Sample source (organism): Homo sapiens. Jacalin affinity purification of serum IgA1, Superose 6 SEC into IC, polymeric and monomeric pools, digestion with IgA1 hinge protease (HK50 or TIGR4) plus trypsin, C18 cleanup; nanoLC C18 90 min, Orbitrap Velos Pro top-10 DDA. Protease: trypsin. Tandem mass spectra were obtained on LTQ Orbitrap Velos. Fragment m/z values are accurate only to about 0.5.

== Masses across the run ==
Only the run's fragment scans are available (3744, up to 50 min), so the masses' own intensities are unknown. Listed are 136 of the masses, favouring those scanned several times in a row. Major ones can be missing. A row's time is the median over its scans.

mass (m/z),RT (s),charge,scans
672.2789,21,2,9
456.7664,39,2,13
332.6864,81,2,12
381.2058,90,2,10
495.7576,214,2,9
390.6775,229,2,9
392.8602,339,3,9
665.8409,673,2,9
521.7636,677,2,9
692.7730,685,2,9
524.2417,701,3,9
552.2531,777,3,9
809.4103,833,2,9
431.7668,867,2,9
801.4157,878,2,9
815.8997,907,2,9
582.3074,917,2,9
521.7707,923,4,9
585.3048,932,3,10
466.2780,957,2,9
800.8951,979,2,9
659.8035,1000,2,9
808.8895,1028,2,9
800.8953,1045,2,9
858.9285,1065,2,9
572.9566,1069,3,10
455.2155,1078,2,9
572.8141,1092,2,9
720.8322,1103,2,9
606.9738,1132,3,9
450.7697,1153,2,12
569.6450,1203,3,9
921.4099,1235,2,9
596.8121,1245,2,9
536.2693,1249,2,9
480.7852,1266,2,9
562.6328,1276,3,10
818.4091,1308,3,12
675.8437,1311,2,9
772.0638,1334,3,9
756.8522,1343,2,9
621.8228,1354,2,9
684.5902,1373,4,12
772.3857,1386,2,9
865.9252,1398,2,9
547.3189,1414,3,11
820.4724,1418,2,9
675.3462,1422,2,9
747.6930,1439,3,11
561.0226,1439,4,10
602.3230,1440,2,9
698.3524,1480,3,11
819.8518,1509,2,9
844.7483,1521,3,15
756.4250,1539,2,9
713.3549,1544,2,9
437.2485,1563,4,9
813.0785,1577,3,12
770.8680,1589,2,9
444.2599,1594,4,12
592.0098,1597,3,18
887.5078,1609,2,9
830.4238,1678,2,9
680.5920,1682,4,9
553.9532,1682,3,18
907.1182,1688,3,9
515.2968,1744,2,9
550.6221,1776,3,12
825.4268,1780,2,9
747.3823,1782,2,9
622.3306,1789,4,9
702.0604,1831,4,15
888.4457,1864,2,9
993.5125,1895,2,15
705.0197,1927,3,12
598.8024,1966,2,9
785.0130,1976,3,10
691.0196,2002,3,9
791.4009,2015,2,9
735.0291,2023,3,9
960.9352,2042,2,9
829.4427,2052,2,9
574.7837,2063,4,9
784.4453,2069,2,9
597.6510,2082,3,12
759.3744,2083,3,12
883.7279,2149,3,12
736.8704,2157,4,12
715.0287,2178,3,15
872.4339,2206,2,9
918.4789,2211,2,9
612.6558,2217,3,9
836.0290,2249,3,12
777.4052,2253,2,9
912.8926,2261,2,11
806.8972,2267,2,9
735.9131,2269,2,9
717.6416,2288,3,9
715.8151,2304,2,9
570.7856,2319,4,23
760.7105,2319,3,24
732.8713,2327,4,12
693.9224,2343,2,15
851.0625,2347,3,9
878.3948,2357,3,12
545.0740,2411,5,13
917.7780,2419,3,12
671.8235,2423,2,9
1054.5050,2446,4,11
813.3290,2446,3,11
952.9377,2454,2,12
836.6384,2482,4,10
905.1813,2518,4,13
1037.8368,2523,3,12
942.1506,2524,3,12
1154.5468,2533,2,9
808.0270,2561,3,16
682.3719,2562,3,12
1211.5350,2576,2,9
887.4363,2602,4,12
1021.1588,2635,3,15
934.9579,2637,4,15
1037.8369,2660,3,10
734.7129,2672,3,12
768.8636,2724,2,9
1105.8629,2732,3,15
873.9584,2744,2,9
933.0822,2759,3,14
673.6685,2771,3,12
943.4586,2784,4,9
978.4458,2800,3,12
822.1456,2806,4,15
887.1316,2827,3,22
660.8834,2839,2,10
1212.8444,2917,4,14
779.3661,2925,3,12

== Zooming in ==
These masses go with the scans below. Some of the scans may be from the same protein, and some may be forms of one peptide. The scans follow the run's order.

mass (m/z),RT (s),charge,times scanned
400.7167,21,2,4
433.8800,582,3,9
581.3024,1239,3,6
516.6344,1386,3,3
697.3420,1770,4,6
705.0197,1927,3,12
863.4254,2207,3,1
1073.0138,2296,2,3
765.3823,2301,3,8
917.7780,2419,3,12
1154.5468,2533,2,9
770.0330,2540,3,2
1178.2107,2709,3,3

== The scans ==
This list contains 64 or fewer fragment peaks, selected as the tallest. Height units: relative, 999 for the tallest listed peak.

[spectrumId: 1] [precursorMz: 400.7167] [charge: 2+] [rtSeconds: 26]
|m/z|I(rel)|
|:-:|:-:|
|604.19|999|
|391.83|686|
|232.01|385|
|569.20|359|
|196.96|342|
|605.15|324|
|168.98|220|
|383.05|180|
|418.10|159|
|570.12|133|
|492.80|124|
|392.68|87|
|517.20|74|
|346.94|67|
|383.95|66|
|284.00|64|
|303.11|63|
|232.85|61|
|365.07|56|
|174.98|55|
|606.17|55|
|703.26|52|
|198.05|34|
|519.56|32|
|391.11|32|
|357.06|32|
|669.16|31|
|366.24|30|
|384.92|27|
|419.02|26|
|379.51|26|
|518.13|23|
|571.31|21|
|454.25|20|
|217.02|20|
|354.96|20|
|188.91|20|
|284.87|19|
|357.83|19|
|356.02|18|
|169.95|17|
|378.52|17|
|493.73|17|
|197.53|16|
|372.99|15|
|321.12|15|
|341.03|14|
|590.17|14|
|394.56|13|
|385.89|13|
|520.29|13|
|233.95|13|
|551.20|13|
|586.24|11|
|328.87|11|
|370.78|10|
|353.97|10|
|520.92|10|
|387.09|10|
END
Proposed peptides:
  PVSVADGR | 99%
From: IgGFc-binding protein (FCGBP, Q9Y6R7)
Peak labels: 174.98 is y1 +R, 232.01 is y2 +G, 346.94 is y3 +D, 418.10 is y4 +A, 517.20 is y5 +V, 604.19 is y6 +S, 703.26 is y7 +V, 196.96 is b2 +PV, 284.00 is b3 +S, 383.05 is b4 +V, 454.25 is b5 +A, 569.20 is b6 +D, 365.07 is b4-H2O, 168.98 is a2, 391.83 is prec-H2O++, 383.95 is b4 isotope, 419.02 is y4 isotope, 518.13 is y5 isotope, 570.12 is b6 isotope, 605.15 is y6 isotope

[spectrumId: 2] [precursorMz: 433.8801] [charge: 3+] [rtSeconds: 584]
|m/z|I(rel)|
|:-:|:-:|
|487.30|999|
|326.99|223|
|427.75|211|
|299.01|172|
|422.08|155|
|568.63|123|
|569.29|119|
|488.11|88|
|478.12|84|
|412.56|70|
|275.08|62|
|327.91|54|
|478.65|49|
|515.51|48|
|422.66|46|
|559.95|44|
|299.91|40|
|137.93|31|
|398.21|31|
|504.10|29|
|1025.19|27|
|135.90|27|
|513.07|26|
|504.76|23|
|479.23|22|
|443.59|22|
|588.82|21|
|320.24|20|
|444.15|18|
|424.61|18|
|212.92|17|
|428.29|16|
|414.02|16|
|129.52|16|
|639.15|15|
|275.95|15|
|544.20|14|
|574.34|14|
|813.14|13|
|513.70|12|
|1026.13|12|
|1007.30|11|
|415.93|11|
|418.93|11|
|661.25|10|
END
Proposed peptides:
  QGSTIGVDFTM(+15.99)K | 55%
From: Ras-related protein Rab-43 (RAB43, Q86YS6), if the peptide is right
Peak labels: 487.30 is b5, 398.21 is y7-H2O++, 427.75 is prec-H2O+++, 488.11 is b5 isotope

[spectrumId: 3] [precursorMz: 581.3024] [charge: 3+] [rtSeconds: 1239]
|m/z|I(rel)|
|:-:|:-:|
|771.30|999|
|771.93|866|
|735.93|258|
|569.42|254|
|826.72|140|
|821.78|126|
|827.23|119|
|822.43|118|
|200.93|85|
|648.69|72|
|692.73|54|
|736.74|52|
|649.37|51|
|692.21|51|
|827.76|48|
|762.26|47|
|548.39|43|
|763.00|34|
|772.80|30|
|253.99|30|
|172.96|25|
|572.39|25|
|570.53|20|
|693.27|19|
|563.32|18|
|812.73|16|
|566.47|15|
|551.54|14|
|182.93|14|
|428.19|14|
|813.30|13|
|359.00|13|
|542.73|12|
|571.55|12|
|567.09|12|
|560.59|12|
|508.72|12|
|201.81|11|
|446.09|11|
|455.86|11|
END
Proposed peptides:
  VTASSPVAVLSGHSCAQK | 90%
From: IgGFc-binding protein (FCGBP, Q9Y6R7)
Peak labels: 648.69 is y13++, 692.73 is y14++ +S, 735.93 is y15++ +S, 771.30 is y16++ +A, 821.78 is y17++ +T, 548.39 is y17+++, 200.93 is b2 +VT

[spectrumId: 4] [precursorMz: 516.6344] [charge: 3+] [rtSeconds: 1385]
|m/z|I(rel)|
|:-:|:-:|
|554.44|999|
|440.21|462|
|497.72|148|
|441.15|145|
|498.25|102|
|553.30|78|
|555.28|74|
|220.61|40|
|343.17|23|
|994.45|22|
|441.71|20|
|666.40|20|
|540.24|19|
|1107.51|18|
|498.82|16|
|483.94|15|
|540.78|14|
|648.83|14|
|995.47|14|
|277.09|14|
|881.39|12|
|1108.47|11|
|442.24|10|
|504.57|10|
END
Proposed peptides: no confident match

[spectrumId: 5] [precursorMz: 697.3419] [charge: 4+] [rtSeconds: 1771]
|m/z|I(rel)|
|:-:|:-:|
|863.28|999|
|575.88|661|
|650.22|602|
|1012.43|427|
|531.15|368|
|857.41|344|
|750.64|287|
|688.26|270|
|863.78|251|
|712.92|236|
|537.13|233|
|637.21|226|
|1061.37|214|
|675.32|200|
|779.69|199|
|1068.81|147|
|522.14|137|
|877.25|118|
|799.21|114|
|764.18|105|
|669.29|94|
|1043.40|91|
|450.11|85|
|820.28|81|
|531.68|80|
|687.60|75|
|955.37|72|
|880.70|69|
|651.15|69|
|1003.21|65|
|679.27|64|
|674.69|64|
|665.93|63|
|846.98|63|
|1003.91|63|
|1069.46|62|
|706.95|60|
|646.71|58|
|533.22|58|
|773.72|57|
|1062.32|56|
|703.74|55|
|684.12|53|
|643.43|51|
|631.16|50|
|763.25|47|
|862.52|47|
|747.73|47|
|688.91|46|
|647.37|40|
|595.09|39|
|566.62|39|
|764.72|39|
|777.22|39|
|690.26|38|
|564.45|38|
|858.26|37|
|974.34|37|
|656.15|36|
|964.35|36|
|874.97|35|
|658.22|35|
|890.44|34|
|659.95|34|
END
Proposed peptides:
  VVVCQEHSCKPGQVCQPSGGILSCVTK | 99%
From: IgGFc-binding protein (FCGBP, Q9Y6R7)
Peak labels: 450.11 is y4, 537.13 is y5 +S, 650.22 is y6 +L, 763.25 is y7 +I, 820.28 is y8 +G, 877.25 is y9 +G, 964.35 is y10 +S, 1061.37 is y11 +P, 531.15 is y11++, 646.71 is y13++ +CQ, 658.22 is b6, 799.21 is b15++, 863.28 is b16++ +Q, 575.88 is b16+++, 955.37 is b18++ +PS, 637.21 is b18+++, 1012.43 is b20++ +GG, 675.32 is b20+++, 1068.81 is b21++ +I, 712.92 is b21+++, 750.64 is b22+++ +L, 1043.40 is y11-H2O, 777.22 is b7-H2O, 779.69 is b23+++ or y16-H2O++, 651.15 is y6 isotope, 1062.32 is y11 isotope

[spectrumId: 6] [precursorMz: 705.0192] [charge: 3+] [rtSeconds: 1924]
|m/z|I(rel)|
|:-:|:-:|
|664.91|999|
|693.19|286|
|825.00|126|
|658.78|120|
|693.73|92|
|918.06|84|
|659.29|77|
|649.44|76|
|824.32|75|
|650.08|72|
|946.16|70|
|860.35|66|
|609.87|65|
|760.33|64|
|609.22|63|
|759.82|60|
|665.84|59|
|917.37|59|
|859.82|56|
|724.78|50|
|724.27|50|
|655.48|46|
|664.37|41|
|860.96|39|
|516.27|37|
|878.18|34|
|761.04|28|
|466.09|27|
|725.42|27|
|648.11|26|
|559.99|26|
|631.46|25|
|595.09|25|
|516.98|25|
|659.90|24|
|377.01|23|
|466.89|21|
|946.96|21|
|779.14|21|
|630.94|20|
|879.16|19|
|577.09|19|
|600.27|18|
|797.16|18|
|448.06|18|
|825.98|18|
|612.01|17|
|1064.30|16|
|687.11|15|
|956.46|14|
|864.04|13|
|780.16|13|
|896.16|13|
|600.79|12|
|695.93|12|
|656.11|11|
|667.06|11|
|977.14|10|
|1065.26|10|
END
Proposed peptides:
  LAGKPTHINVSVVMAEADGTC | 99%
From: Immunoglobulin alpha-2 heavy chain (P0DOX2)
Peak labels: 466.09 is y5, 595.09 is y6 +E, 516.27 is b10++, 559.99 is b11++ +S, 946.16 is b19++, 664.91 is b20+++ +T, 658.78 is b13++ or b20-H2O+++

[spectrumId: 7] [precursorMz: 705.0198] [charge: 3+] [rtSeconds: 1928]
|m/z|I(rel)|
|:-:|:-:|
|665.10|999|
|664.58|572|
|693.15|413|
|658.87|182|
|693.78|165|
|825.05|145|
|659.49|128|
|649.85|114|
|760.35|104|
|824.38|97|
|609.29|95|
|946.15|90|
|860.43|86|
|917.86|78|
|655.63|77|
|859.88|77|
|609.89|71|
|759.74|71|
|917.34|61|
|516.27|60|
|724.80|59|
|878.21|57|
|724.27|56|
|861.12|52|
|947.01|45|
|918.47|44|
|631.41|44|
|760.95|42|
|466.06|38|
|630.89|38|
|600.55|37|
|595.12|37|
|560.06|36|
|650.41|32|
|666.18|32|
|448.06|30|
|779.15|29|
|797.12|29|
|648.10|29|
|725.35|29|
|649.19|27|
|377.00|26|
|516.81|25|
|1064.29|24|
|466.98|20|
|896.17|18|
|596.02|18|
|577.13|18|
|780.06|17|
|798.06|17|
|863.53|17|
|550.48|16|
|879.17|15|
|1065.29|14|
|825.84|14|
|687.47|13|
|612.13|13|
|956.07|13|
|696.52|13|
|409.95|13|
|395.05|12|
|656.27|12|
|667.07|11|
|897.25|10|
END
Same precursor as scan 6 and at about the same time. Shared peaks include scan 6's b10++, b11++, b19++, b20+++, y5 and y6.
Proposed peptides:
  LAGKPTHINVSVVMAEADGTC | 99%
From: Immunoglobulin alpha-2 heavy chain (P0DOX2)
Peak labels: 466.06 is y5, 595.12 is y6 +E, 516.27 is b10++, 560.06 is b11++ +S, 609.29 is b12++ +V, 658.87 is b13++ +V, 760.35 is b15++ +MA, 860.43 is b17++ +EA, 946.15 is b19++ +DG, 665.10 is b20+++ +T, 448.06 is y5-H2O, 649.85 is b13-H2O++, 596.02 is y6 isotope

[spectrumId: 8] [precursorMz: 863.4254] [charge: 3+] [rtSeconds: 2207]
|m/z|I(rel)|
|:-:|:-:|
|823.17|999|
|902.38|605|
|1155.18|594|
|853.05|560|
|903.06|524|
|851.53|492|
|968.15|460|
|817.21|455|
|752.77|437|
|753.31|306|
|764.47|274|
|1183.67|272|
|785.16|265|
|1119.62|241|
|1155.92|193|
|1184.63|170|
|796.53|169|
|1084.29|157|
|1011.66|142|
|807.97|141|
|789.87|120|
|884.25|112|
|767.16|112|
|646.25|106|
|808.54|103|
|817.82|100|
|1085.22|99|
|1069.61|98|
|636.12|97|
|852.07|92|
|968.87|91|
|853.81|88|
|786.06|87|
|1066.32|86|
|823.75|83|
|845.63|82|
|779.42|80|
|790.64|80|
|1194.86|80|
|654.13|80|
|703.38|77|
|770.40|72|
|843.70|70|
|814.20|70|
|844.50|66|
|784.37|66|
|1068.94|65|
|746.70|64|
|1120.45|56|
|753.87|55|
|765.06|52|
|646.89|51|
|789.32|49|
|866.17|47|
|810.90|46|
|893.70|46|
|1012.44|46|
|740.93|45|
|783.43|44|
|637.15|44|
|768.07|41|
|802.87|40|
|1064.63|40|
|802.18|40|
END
Proposed peptides:
  TVDKSTGKPTLYNVSLVMSDTAGTC | 99%
From: Immunoglobulin mu heavy chain (P0DOX6)
Peak labels: 654.13 is y7, 785.16 is y8 +M, 884.25 is y9 +V, 1084.29 is y11 +SL, 817.21 is b8, 646.25 is b12++, 703.38 is b13++ +N, 752.77 is b14++ +V, 796.53 is b15++ +S, 853.05 is b16++ +L, 902.38 is b17++ +V, 968.15 is b18++ +M, 1011.66 is b19++ +S, 1068.94 is b20++ +D, 1119.62 is b21++ +T, 1155.18 is b22++ +A, 1183.67 is b23++ +G, 823.17 is b24+++ +T, 636.12 is y7-H2O, 767.16 is y8-H2O, 866.17 is y9-H2O, 1066.32 is y11-H2O, 637.15 is y7-H2O isotope, 768.07 is y8-H2O isotope, 786.06 is y8 isotope, 1085.22 is y11 isotope

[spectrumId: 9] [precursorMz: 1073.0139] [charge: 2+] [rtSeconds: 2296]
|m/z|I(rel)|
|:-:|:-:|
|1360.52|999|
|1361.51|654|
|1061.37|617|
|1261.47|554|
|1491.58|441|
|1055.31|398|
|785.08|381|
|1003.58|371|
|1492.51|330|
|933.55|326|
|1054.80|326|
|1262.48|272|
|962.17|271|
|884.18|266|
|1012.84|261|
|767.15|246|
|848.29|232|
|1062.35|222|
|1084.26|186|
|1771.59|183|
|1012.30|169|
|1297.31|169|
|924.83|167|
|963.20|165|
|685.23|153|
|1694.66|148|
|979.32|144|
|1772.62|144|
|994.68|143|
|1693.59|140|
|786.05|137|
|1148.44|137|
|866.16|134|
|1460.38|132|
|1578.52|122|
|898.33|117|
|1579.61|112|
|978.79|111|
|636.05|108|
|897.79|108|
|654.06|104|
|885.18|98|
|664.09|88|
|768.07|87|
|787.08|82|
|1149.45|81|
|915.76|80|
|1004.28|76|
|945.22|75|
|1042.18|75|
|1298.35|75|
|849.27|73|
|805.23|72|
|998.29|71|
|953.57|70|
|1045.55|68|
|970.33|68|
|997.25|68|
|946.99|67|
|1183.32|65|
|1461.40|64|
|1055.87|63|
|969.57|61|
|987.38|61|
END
Compared with scan 8, the neutral mass is about 443.24 Da lighter. Recurring here: that scan's y7, y8, y9 and y11. Shifted by that mass, divided by the ion's charge: scan 8's b21++ to 897.79 (b17++ here), b22++ to 933.55 (b18++ here).
Proposed peptides:
  STGKPTLYNVSLVMSDTAGTC | 99%
From: Immunoglobulin mu heavy chain (P0DOX6)
Peak labels: 654.06 is y7, 785.08 is y8 +M, 884.18 is y9 +V, 997.25 is y10 +L, 1084.26 is y11 +S, 1183.32 is y12 +V, 1297.31 is y13 +N, 1460.38 is y14 +Y, 1771.59 is y17 +PTL, 978.79 is y19++ +GK, 685.23 is b7, 848.29 is b8 +Y, 962.17 is b9 +N, 1061.37 is b10 +V, 1148.44 is b11 +S, 1261.47 is b12 +L, 1360.52 is b13 +V, 1491.58 is b14 +M, 1578.52 is b15 +S, 1693.59 is b16 +D, 897.79 is b17++ +T, 933.55 is b18++ +A, 1012.30 is b20++ +GT, 636.05 is y7-H2O, 767.15 is y8-H2O, 866.16 is y9-H2O, 945.22 is b9-NH3, 768.07 is y8-H2O isotope, 786.05 is y8 isotope, 849.27 is b8 isotope, 885.18 is y9 isotope, 963.20 is b9 isotope, 1062.35 is b10 isotope, 1149.45 is b11 isotope, 1262.48 is b12 isotope, 1298.35 is y13 isotope, 1361.51 is b13 isotope, 1461.40 is y14 isotope, 1492.51 is b14 isotope, 1579.61 is b15 isotope, 1694.66 is b16 isotope, 1772.62 is y17 isotope

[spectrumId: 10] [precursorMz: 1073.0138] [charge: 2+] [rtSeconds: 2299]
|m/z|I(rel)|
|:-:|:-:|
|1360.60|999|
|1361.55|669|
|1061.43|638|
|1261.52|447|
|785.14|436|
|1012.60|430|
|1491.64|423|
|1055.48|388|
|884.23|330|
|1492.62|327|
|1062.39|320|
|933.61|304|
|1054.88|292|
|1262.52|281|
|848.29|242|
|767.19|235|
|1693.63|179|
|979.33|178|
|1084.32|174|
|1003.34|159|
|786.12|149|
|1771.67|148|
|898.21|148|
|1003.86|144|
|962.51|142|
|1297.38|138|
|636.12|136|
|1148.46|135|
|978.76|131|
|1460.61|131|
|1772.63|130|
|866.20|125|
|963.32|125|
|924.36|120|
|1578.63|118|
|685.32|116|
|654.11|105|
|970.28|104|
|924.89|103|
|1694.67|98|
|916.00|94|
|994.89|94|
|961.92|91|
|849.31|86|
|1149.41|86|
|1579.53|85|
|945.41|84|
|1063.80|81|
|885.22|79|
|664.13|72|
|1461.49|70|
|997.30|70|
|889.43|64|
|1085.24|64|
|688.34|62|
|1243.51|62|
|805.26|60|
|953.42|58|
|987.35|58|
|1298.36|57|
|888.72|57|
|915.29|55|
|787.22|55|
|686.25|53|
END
Same precursor as scan 9 and at about the same time. Shared peaks include that scan's y8, y9, y10, y11, y13, y14, y17 and y19++.
Proposed peptides:
  STGKPTLYNVSLVMSDTAGTC | 99%
From: Immunoglobulin mu heavy chain (P0DOX6)
Peak labels: 654.11 is y7, 785.14 is y8 +M, 884.23 is y9 +V, 997.30 is y10 +L, 1084.32 is y11 +S, 1297.38 is y13 +NV, 1460.61 is y14 +Y, 1771.67 is y17 +PTL, 978.76 is y19++ +GK, 685.32 is b7, 848.29 is b8 +Y, 962.51 is b9 +N, 1061.43 is b10 +V, 1148.46 is b11 +S, 1261.52 is b12 +L, 1360.60 is b13 +V, 1491.64 is b14 +M, 1578.63 is b15 +S, 1693.63 is b16 +D, 933.61 is b18++ +TA, 961.92 is b19++ +G, 1012.60 is b20++ +T, 636.12 is y7-H2O, 767.19 is y8-H2O, 866.20 is y9-H2O, 945.41 is b9-NH3, 1243.51 is b12-H2O, 1063.80 is prec-H2O++, 686.25 is b7 isotope, 786.12 is y8 isotope, 849.31 is b8 isotope, 885.22 is y9 isotope, 1062.39 is b10 isotope, 1085.24 is y11 isotope, 1149.41 is b11 isotope, 1262.52 is b12 isotope, 1298.36 is y13 isotope, 1361.55 is b13 isotope, 1461.49 is y14 isotope, 1492.62 is b14 isotope, 1579.53 is b15 isotope, 1694.67 is b16 isotope, 1772.63 is y17 isotope

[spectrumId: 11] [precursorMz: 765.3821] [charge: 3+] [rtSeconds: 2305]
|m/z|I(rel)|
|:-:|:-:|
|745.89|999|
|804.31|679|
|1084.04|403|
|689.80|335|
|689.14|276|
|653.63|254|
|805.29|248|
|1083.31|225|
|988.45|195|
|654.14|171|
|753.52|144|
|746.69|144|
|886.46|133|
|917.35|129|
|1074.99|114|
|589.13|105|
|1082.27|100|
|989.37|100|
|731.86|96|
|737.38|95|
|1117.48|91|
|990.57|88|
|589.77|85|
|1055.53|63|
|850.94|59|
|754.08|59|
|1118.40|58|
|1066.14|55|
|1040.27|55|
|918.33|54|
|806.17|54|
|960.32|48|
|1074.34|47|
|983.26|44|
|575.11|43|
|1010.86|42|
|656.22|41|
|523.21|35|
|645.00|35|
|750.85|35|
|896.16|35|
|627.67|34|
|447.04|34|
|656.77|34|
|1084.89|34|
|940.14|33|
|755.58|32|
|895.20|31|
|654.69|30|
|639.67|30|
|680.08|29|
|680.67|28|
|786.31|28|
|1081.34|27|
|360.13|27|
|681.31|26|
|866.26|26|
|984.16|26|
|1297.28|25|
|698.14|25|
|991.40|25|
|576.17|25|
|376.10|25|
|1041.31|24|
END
Proposed peptides:
  KGETFSCMVGHEALPLAFTQK | 99%
From: Immunoglobulin alpha-2 heavy chain (P0DOX2) (or a close relative)
Peak labels: 376.10 is y3 +TQK, 523.21 is y4 +F, 804.31 is y7 +PLA, 917.35 is y8 +L, 988.45 is y9 +A, 1117.48 is y10 +E, 627.67 is y11++ +H, 656.22 is y12++ +G, 1083.31 is y20++, 983.26 is b9, 1040.27 is b10 +G, 589.13 is b11++ +H, 653.63 is b12++ +E, 689.14 is b13++ +A, 745.89 is b14++ +L, 850.94 is b16++ +PL, 886.46 is b17++ +A, 786.31 is y7-H2O, 805.29 is y7 isotope, 918.33 is y8 isotope, 984.16 is b9 isotope, 989.37 is y9 isotope, 1041.31 is b10 isotope, 1118.40 is y10 isotope

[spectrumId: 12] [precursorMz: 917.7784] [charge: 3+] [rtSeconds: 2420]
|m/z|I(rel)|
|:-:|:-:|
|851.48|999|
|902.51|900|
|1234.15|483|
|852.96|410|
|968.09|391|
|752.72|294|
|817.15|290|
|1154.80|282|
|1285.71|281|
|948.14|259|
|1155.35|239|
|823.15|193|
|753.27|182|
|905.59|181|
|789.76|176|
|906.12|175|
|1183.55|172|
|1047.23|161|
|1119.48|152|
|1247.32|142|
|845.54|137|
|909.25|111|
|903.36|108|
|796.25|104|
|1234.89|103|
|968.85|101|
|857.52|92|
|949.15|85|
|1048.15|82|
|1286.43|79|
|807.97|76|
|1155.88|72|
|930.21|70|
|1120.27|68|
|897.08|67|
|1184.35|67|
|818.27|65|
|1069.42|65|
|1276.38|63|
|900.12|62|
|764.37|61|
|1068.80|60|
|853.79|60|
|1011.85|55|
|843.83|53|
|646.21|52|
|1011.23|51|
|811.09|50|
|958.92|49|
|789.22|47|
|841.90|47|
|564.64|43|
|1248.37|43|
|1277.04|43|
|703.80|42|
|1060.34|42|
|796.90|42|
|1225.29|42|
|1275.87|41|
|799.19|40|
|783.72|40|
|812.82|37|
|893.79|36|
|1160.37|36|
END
Against scan 8, this peptide measures about 163.06 Da heavier. The peaks in common include that scan's b15++, b16++, b17++, b18++, b21++, b22++, b23++ and b24+++. Shifted by that mass: scan 8's y7 to 817.15 (y8 here), y8 to 948.14 (y9 here), y9 to 1047.23 (y10 here), y11 to 1247.32 (y12 here).
Proposed peptides:
  TVDKSTGKPTLYNVSLVMSDTAGTCY | 99%
From: Immunoglobulin mu heavy chain (P0DOX6)
Peak labels: 817.15 is y8, 948.14 is y9 +M, 1047.23 is y10 +V, 1160.37 is y11 +L, 1247.32 is y12 +S, 564.64 is b11++, 752.72 is b14++ +YNV, 796.25 is b15++ +S, 852.96 is b16++ +L, 902.51 is b17++ +V, 968.09 is b18++ +M, 1119.48 is b21++ +SDT, 1155.35 is b22++ +A, 1183.55 is b23++ +G, 1234.15 is b24++ +T, 823.15 is b24+++, 1285.71 is b25++ +C, 857.52 is b25+++, 930.21 is y9-H2O, 818.27 is y8 isotope, 949.15 is y9 isotope, 1048.15 is y10 isotope, 1248.37 is y12 isotope

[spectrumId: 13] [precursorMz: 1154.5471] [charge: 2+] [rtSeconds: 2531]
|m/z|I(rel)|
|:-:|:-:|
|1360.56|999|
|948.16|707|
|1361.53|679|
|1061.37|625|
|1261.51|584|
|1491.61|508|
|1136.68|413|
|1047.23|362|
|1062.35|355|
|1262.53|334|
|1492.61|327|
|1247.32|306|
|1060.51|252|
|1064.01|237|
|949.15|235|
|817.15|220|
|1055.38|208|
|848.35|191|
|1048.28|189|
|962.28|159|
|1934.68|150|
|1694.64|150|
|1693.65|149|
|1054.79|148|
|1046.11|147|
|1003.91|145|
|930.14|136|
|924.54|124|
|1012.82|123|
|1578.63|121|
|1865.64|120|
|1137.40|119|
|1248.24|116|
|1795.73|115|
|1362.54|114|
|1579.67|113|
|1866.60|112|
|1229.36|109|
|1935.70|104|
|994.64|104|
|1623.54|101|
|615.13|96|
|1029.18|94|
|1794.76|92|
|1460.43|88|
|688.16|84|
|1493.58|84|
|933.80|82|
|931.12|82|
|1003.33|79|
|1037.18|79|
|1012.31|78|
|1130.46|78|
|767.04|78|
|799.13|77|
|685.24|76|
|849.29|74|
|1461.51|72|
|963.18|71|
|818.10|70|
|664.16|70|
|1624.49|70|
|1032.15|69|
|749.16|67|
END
Against scan 9, this peptide measures about 163.07 Da heavier. The peaks in common include that scan's b9, b10, b12, b13, b14, b15, b16 and b20++. Moved by the same mass: that scan's y7 to 817.15 (y8 here), y8 to 948.16 (y9 here), y9 to 1047.23 (y10 here), y11 to 1247.32 (y12 here), y13 to 1460.43 (y14 here).
Proposed peptides:
  STGKPTLYNVSLVMSDTAGTCY | 99%
From: Immunoglobulin mu heavy chain (P0DOX6)
Peak labels: 615.13 is y6, 817.15 is y8 +SD, 948.16 is y9 +M, 1047.23 is y10 +V, 1247.32 is y12 +SL, 1460.43 is y14 +NV, 1623.54 is y15 +Y, 1934.68 is y18 +PTL, 1032.15 is y19++ +K, 1060.51 is y20++ +G, 685.24 is b7, 848.35 is b8 +Y, 962.28 is b9 +N, 1061.37 is b10 +V, 1261.51 is b12 +SL, 1360.56 is b13 +V, 1491.61 is b14 +M, 1578.63 is b15 +S, 1693.65 is b16 +D, 1794.76 is b17 +T, 1865.64 is b18 +A, 1012.31 is b20++ +GT, 1064.01 is b21++ +C, 799.13 is y8-H2O, 930.14 is y9-H2O, 1029.18 is y10-H2O, 1229.36 is y12-H2O, 1130.46 is b11-H2O, 1003.33 is b20-H2O++, 818.10 is y8 isotope, 849.29 is b8 isotope, 931.12 is y9-H2O isotope, 949.15 is y9 isotope, 963.18 is b9 isotope, 1048.28 is y10 isotope, 1062.35 is b10 isotope, 1248.24 is y12 isotope, 1262.53 is b12 isotope, 1361.53 is b13 isotope, 1461.51 is y14 isotope, 1492.61 is b14 isotope, 1579.67 is b15 isotope, 1624.49 is y15 isotope, 1694.64 is b16 isotope, 1795.73 is b17 isotope, 1866.60 is b18 isotope, 1935.70 is y18 isotope

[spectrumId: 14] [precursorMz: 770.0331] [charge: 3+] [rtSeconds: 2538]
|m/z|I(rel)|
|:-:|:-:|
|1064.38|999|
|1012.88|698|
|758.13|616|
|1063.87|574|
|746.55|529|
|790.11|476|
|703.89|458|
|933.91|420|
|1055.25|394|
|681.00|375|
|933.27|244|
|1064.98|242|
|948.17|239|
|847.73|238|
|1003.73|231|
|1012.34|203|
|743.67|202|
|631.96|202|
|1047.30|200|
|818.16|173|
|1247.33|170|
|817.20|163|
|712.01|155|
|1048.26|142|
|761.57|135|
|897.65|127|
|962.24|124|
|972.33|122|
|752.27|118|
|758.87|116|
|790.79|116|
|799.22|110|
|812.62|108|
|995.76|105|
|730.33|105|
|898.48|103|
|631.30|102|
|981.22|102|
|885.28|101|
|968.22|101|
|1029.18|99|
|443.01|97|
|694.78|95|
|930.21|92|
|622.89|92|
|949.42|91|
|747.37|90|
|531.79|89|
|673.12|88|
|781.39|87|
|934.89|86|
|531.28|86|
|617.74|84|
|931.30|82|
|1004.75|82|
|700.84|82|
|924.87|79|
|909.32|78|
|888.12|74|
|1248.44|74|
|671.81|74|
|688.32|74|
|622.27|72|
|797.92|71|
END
Same neutral mass as scan 13, in a different charge state and at about the same time. The peaks in common include scan 13's b21++, y8, y9, y10 and y12.
Proposed peptides:
  STGKPTLYNVSLVMSDTAGTCY | 99%
From: Immunoglobulin mu heavy chain (P0DOX6)
Peak labels: 443.01 is y4, 730.33 is y7 +DTA, 817.20 is y8 +S, 948.17 is y9 +M, 1047.30 is y10 +V, 1247.33 is y12 +SL, 531.28 is b10++, 631.30 is b12++ +SL, 681.00 is b13++ +V, 746.55 is b14++ +M, 790.11 is b15++ +S, 933.91 is b18++ +DTA, 1012.88 is b20++ +GT, 1064.38 is b21++ +C, 799.22 is y8-H2O, 930.21 is y9-H2O, 622.27 is b12-H2O++, 671.81 is b13-H2O++, 962.24 is b9 or b19++, 1048.26 is y10 isotope, 1248.44 is y12 isotope

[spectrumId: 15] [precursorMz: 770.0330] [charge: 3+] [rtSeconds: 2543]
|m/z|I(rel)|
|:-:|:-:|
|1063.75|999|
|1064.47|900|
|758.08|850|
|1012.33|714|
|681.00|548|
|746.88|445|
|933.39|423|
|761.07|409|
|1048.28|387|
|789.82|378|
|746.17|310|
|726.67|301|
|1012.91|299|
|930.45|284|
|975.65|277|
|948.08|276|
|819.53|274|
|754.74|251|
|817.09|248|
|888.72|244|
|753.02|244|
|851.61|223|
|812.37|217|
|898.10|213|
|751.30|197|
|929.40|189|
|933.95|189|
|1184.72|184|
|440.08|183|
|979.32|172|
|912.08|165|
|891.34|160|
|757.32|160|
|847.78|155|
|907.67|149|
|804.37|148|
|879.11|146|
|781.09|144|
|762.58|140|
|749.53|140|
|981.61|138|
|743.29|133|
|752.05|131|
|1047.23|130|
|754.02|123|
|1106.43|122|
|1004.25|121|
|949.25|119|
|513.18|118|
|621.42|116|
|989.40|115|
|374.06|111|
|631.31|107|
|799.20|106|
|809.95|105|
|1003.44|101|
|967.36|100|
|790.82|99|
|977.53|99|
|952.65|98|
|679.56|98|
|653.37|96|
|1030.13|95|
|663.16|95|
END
Same precursor as scan 14 and at about the same time. Shared peaks include scan 14's b12++, b13++, b14++, b15++ and y10.
Proposed peptides:
  STGKPTLYNVSLVMSDTAGTCY | 90%
From: Immunoglobulin mu heavy chain (P0DOX6)
Peak labels: 1047.23 is y10, 374.06 is b4, 631.31 is b12++, 681.00 is b13++ +V, 746.88 is b14++ +M, 789.82 is b15++ +S, 847.78 is b16++ +D, 898.10 is b17++ +T, 933.39 is b18++ +A, 1012.33 is b20++ +GT, 1063.75 is b21++ +C, 781.09 is b15-H2O++

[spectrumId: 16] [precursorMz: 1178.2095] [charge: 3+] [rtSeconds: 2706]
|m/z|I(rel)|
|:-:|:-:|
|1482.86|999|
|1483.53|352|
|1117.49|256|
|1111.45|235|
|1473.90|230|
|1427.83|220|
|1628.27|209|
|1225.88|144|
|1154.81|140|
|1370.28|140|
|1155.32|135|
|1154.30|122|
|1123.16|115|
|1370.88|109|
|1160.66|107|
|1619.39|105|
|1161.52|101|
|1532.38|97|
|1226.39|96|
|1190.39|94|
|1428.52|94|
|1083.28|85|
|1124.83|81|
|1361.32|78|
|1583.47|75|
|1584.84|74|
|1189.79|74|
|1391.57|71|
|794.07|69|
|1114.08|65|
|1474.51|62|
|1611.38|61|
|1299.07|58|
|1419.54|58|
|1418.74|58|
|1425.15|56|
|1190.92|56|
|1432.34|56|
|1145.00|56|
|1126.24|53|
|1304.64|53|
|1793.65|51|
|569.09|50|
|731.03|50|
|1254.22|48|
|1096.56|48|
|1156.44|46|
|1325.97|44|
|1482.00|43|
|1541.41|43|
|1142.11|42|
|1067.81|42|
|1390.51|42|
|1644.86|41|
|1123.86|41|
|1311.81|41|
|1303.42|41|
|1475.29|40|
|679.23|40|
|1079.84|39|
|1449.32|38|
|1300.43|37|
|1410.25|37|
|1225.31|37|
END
Proposed peptides:
  VQQNVPSGTDTGDPQSKPLGDWAAGTMDPESSIF | 90%
From: Apolipoprotein L1 (APOL1, O14791)
Peak labels: 679.23 is y6, 794.07 is y7 +D, 1083.28 is y10 +GTM, 1154.30 is y11 +A, 1583.47 is y15, 1793.65 is y17 +PL, 1117.49 is y21++, 1390.51 is y27++, 1482.86 is y29++ +PS, 1532.38 is y30++ +V, 569.09 is b5, 1611.38 is b16, 1154.81 is b22++, 1190.39 is b23++ +A, 1225.88 is b24++ +A, 1304.64 is b26++ +GT, 1370.28 is b27++ +M, 1427.83 is b28++ +D, 1473.90 is y29-H2O++ or y29-NH3++

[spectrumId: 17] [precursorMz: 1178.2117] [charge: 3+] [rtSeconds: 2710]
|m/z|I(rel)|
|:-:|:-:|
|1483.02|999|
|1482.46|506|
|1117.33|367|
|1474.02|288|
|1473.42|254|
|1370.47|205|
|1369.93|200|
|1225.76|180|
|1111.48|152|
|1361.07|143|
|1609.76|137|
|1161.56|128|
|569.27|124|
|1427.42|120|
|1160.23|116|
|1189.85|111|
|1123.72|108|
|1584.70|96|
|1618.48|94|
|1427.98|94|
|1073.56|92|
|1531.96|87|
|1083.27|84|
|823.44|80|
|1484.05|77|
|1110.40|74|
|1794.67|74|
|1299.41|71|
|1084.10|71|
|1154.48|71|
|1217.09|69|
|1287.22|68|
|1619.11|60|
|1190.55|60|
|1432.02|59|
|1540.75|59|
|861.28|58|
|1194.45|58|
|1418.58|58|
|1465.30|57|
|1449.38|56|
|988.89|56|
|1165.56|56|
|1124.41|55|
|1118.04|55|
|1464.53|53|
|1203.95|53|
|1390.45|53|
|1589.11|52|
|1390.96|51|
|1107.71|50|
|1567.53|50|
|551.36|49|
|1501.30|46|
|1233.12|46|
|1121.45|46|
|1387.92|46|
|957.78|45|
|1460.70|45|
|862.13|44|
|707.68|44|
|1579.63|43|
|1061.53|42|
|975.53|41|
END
Same precursor as scan 16 and at about the same time. Recurring here: scan 16's b5, b27++, b28++, y10, y21++ and y29++.
Proposed peptides:
  VQQNVPSGTDTGDPQSKPLGDWAAGTMDPESSIF | 90%
From: Apolipoprotein L1 (APOL1, O14791)
Peak labels: 1083.27 is y10, 1117.33 is y21++, 1483.02 is y29++, 1589.11 is y31++ +NV, 569.27 is b5, 1299.41 is b13, 975.53 is b19++, 1061.53 is b21++ +GD, 1189.85 is b23++ +WA, 1370.47 is b27++, 1427.42 is b28++ +D, 1540.75 is b30++ +PE, 1584.70 is b31++ +S, 551.36 is b5-H2O, 1110.40 is b11-NH3, 1361.07 is b27-H2O++, 1225.76 is b24++ or y12, 1474.02 is y29-H2O++ or y29-NH3++, 1531.96 is b30-H2O++ or y30++, 1084.10 is y10 isotope

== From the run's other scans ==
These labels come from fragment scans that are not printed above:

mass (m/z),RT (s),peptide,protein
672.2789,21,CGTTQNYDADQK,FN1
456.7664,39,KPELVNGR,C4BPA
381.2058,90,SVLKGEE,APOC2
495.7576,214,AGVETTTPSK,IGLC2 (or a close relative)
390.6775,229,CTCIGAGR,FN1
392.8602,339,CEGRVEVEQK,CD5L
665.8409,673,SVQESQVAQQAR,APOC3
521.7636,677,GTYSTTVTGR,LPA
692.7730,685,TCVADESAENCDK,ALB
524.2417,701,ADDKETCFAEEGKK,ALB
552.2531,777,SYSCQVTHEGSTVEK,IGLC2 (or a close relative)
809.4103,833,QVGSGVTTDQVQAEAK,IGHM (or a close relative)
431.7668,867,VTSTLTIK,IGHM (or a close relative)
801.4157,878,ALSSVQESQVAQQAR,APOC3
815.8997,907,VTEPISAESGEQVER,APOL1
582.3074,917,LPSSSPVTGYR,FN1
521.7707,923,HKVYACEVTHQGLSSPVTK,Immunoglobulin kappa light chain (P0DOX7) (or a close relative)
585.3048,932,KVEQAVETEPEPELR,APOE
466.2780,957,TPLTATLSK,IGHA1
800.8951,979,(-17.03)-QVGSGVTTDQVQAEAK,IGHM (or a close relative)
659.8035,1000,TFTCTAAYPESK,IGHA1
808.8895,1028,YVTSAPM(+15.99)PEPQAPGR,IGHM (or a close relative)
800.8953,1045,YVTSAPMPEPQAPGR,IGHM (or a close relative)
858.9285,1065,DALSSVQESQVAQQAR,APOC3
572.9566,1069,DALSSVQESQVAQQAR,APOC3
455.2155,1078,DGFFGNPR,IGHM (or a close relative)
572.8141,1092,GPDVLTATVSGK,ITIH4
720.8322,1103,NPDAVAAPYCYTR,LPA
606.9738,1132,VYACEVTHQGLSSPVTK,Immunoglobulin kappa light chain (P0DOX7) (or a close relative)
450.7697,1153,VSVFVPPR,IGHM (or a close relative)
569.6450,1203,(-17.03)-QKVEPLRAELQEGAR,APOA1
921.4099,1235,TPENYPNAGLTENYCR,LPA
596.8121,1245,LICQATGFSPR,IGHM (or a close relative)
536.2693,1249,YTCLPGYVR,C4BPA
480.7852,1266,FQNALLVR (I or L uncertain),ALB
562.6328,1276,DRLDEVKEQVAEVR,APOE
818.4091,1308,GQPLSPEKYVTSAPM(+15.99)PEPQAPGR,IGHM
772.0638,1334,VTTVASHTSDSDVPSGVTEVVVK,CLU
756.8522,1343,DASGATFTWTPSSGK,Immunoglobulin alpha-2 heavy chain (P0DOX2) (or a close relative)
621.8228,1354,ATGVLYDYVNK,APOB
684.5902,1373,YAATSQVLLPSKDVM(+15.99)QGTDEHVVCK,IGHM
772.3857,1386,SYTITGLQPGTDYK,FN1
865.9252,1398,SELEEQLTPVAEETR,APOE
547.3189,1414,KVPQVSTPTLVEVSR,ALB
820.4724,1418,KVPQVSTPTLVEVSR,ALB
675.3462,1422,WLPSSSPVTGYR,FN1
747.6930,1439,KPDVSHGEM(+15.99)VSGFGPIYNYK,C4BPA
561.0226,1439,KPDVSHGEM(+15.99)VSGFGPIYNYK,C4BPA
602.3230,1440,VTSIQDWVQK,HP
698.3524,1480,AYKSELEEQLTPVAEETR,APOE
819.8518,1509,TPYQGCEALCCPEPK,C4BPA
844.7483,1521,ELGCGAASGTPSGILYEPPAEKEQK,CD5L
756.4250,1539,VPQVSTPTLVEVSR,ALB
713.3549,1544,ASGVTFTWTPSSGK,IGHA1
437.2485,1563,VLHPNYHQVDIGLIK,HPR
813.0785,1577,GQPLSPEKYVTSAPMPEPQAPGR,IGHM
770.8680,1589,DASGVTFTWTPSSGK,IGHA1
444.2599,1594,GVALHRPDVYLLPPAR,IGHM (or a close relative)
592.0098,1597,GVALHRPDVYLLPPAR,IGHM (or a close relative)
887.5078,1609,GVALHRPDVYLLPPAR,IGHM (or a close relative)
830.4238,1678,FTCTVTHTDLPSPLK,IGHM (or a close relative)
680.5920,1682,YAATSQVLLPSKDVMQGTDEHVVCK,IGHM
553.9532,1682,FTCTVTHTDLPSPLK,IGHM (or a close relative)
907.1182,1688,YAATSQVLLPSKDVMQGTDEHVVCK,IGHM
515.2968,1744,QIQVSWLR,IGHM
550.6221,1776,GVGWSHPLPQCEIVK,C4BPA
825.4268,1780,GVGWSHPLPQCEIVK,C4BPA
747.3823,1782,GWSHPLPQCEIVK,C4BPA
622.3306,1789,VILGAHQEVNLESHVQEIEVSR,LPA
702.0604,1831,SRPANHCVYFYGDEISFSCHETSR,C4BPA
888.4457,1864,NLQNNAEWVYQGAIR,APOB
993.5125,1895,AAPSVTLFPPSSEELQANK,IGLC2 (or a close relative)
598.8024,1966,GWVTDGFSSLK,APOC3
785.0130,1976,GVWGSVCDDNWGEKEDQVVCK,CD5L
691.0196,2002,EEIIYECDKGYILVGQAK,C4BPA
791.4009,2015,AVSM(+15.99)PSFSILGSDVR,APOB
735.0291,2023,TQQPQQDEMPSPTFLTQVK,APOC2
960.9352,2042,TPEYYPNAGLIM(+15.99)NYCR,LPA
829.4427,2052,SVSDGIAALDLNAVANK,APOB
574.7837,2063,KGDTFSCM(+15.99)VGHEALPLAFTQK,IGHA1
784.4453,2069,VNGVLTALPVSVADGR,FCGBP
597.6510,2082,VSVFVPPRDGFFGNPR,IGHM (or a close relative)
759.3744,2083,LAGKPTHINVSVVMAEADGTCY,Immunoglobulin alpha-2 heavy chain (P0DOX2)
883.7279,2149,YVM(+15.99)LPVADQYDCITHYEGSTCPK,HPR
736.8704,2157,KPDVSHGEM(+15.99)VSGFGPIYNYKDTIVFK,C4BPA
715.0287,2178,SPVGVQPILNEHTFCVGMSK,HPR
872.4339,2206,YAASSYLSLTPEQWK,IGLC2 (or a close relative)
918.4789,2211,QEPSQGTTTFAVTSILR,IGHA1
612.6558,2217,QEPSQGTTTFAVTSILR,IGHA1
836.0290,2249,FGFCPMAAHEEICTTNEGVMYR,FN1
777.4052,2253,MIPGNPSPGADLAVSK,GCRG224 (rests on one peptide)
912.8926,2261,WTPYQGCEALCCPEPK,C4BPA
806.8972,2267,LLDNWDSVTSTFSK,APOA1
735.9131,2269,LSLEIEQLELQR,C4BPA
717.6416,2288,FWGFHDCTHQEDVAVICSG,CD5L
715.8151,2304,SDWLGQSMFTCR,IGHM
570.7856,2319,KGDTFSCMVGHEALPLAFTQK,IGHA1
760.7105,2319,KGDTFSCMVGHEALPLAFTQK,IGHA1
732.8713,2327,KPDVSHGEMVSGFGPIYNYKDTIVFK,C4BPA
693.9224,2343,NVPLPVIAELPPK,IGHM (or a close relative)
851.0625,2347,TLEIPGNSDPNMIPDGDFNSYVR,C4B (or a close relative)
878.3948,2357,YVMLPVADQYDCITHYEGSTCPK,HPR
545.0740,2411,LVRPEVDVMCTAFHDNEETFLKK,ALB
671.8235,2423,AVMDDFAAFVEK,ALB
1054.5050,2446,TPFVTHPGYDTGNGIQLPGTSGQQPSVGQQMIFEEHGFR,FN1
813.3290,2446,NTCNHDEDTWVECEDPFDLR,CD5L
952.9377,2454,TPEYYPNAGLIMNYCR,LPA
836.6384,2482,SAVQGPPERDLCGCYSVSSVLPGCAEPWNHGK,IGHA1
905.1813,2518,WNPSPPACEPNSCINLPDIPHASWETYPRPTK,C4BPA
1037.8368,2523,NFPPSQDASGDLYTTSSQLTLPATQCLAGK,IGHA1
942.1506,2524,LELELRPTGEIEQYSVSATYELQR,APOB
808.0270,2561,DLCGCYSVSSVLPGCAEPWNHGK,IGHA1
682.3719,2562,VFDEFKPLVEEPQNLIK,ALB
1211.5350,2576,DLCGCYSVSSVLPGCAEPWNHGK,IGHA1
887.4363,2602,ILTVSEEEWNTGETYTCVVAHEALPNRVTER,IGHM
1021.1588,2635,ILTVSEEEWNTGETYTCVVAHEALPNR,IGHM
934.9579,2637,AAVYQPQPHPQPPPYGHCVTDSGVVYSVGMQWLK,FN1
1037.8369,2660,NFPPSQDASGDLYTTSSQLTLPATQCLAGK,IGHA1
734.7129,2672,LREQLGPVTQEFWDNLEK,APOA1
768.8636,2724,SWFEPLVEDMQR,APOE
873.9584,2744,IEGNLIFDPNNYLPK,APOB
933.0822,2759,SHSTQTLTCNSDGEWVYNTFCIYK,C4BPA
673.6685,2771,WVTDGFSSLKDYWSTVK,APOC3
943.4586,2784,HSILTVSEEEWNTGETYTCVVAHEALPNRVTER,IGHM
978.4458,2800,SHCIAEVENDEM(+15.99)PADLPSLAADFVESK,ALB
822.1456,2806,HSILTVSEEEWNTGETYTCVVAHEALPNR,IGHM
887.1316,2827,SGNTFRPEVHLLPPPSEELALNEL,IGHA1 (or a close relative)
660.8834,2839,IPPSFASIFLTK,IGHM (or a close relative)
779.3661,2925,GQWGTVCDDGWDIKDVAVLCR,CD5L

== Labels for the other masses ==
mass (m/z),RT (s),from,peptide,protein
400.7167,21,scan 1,PVSVADGR,FCGBP
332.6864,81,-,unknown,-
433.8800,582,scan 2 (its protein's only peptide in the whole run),QGSTIGVDFTM(+15.99)K (uncertain),"RAB43, if the peptide is right (rests on one peptide)"
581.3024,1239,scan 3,VTASSPVAVLSGHSCAQK,FCGBP
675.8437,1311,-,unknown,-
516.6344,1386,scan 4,unknown,-
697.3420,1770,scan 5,VVVCQEHSCKPGQVCQPSGGILSCVTK,FCGBP
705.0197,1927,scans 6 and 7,LAGKPTHINVSVVMAEADGTC,Immunoglobulin alpha-2 heavy chain (P0DOX2)
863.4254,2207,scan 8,TVDKSTGKPTLYNVSLVMSDTAGTC,Immunoglobulin mu heavy chain (P0DOX6)
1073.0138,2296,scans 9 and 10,STGKPTLYNVSLVMSDTAGTC,Immunoglobulin mu heavy chain (P0DOX6)
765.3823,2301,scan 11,KGETFSCMVGHEALPLAFTQK,Immunoglobulin alpha-2 heavy chain (P0DOX2) (or a close relative)
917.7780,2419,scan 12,TVDKSTGKPTLYNVSLVMSDTAGTCY,Immunoglobulin mu heavy chain (P0DOX6)
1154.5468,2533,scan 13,STGKPTLYNVSLVMSDTAGTCY,Immunoglobulin mu heavy chain (P0DOX6)
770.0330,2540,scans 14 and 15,STGKPTLYNVSLVMSDTAGTCY,Immunoglobulin mu heavy chain (P0DOX6)
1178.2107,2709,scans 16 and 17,VQQNVPSGTDTGDPQSKPLGDWAAGTMDPESSIF,APOL1
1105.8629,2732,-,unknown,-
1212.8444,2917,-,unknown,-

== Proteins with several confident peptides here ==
- Scans 1, 3 and 5: 3 peptides of IgGFc-binding protein (FCGBP, Q9Y6R7). These scans cover residues 214-231, 1764-1771 and 4018-4044 of its 5405 residues.
- Scans 6, 7 and 11: 2 peptides of Immunoglobulin alpha-2 heavy chain (P0DOX2). These scans cover residues 409-429 and 434-454 of its 455 residues. 1 of the peptides could also come from a close relative.
- Scans 8, 9, 10, 12, 13, 14 and 15: 4 peptides of Immunoglobulin mu heavy chain (P0DOX6). These scans cover residues 551-576 of its 576 residues.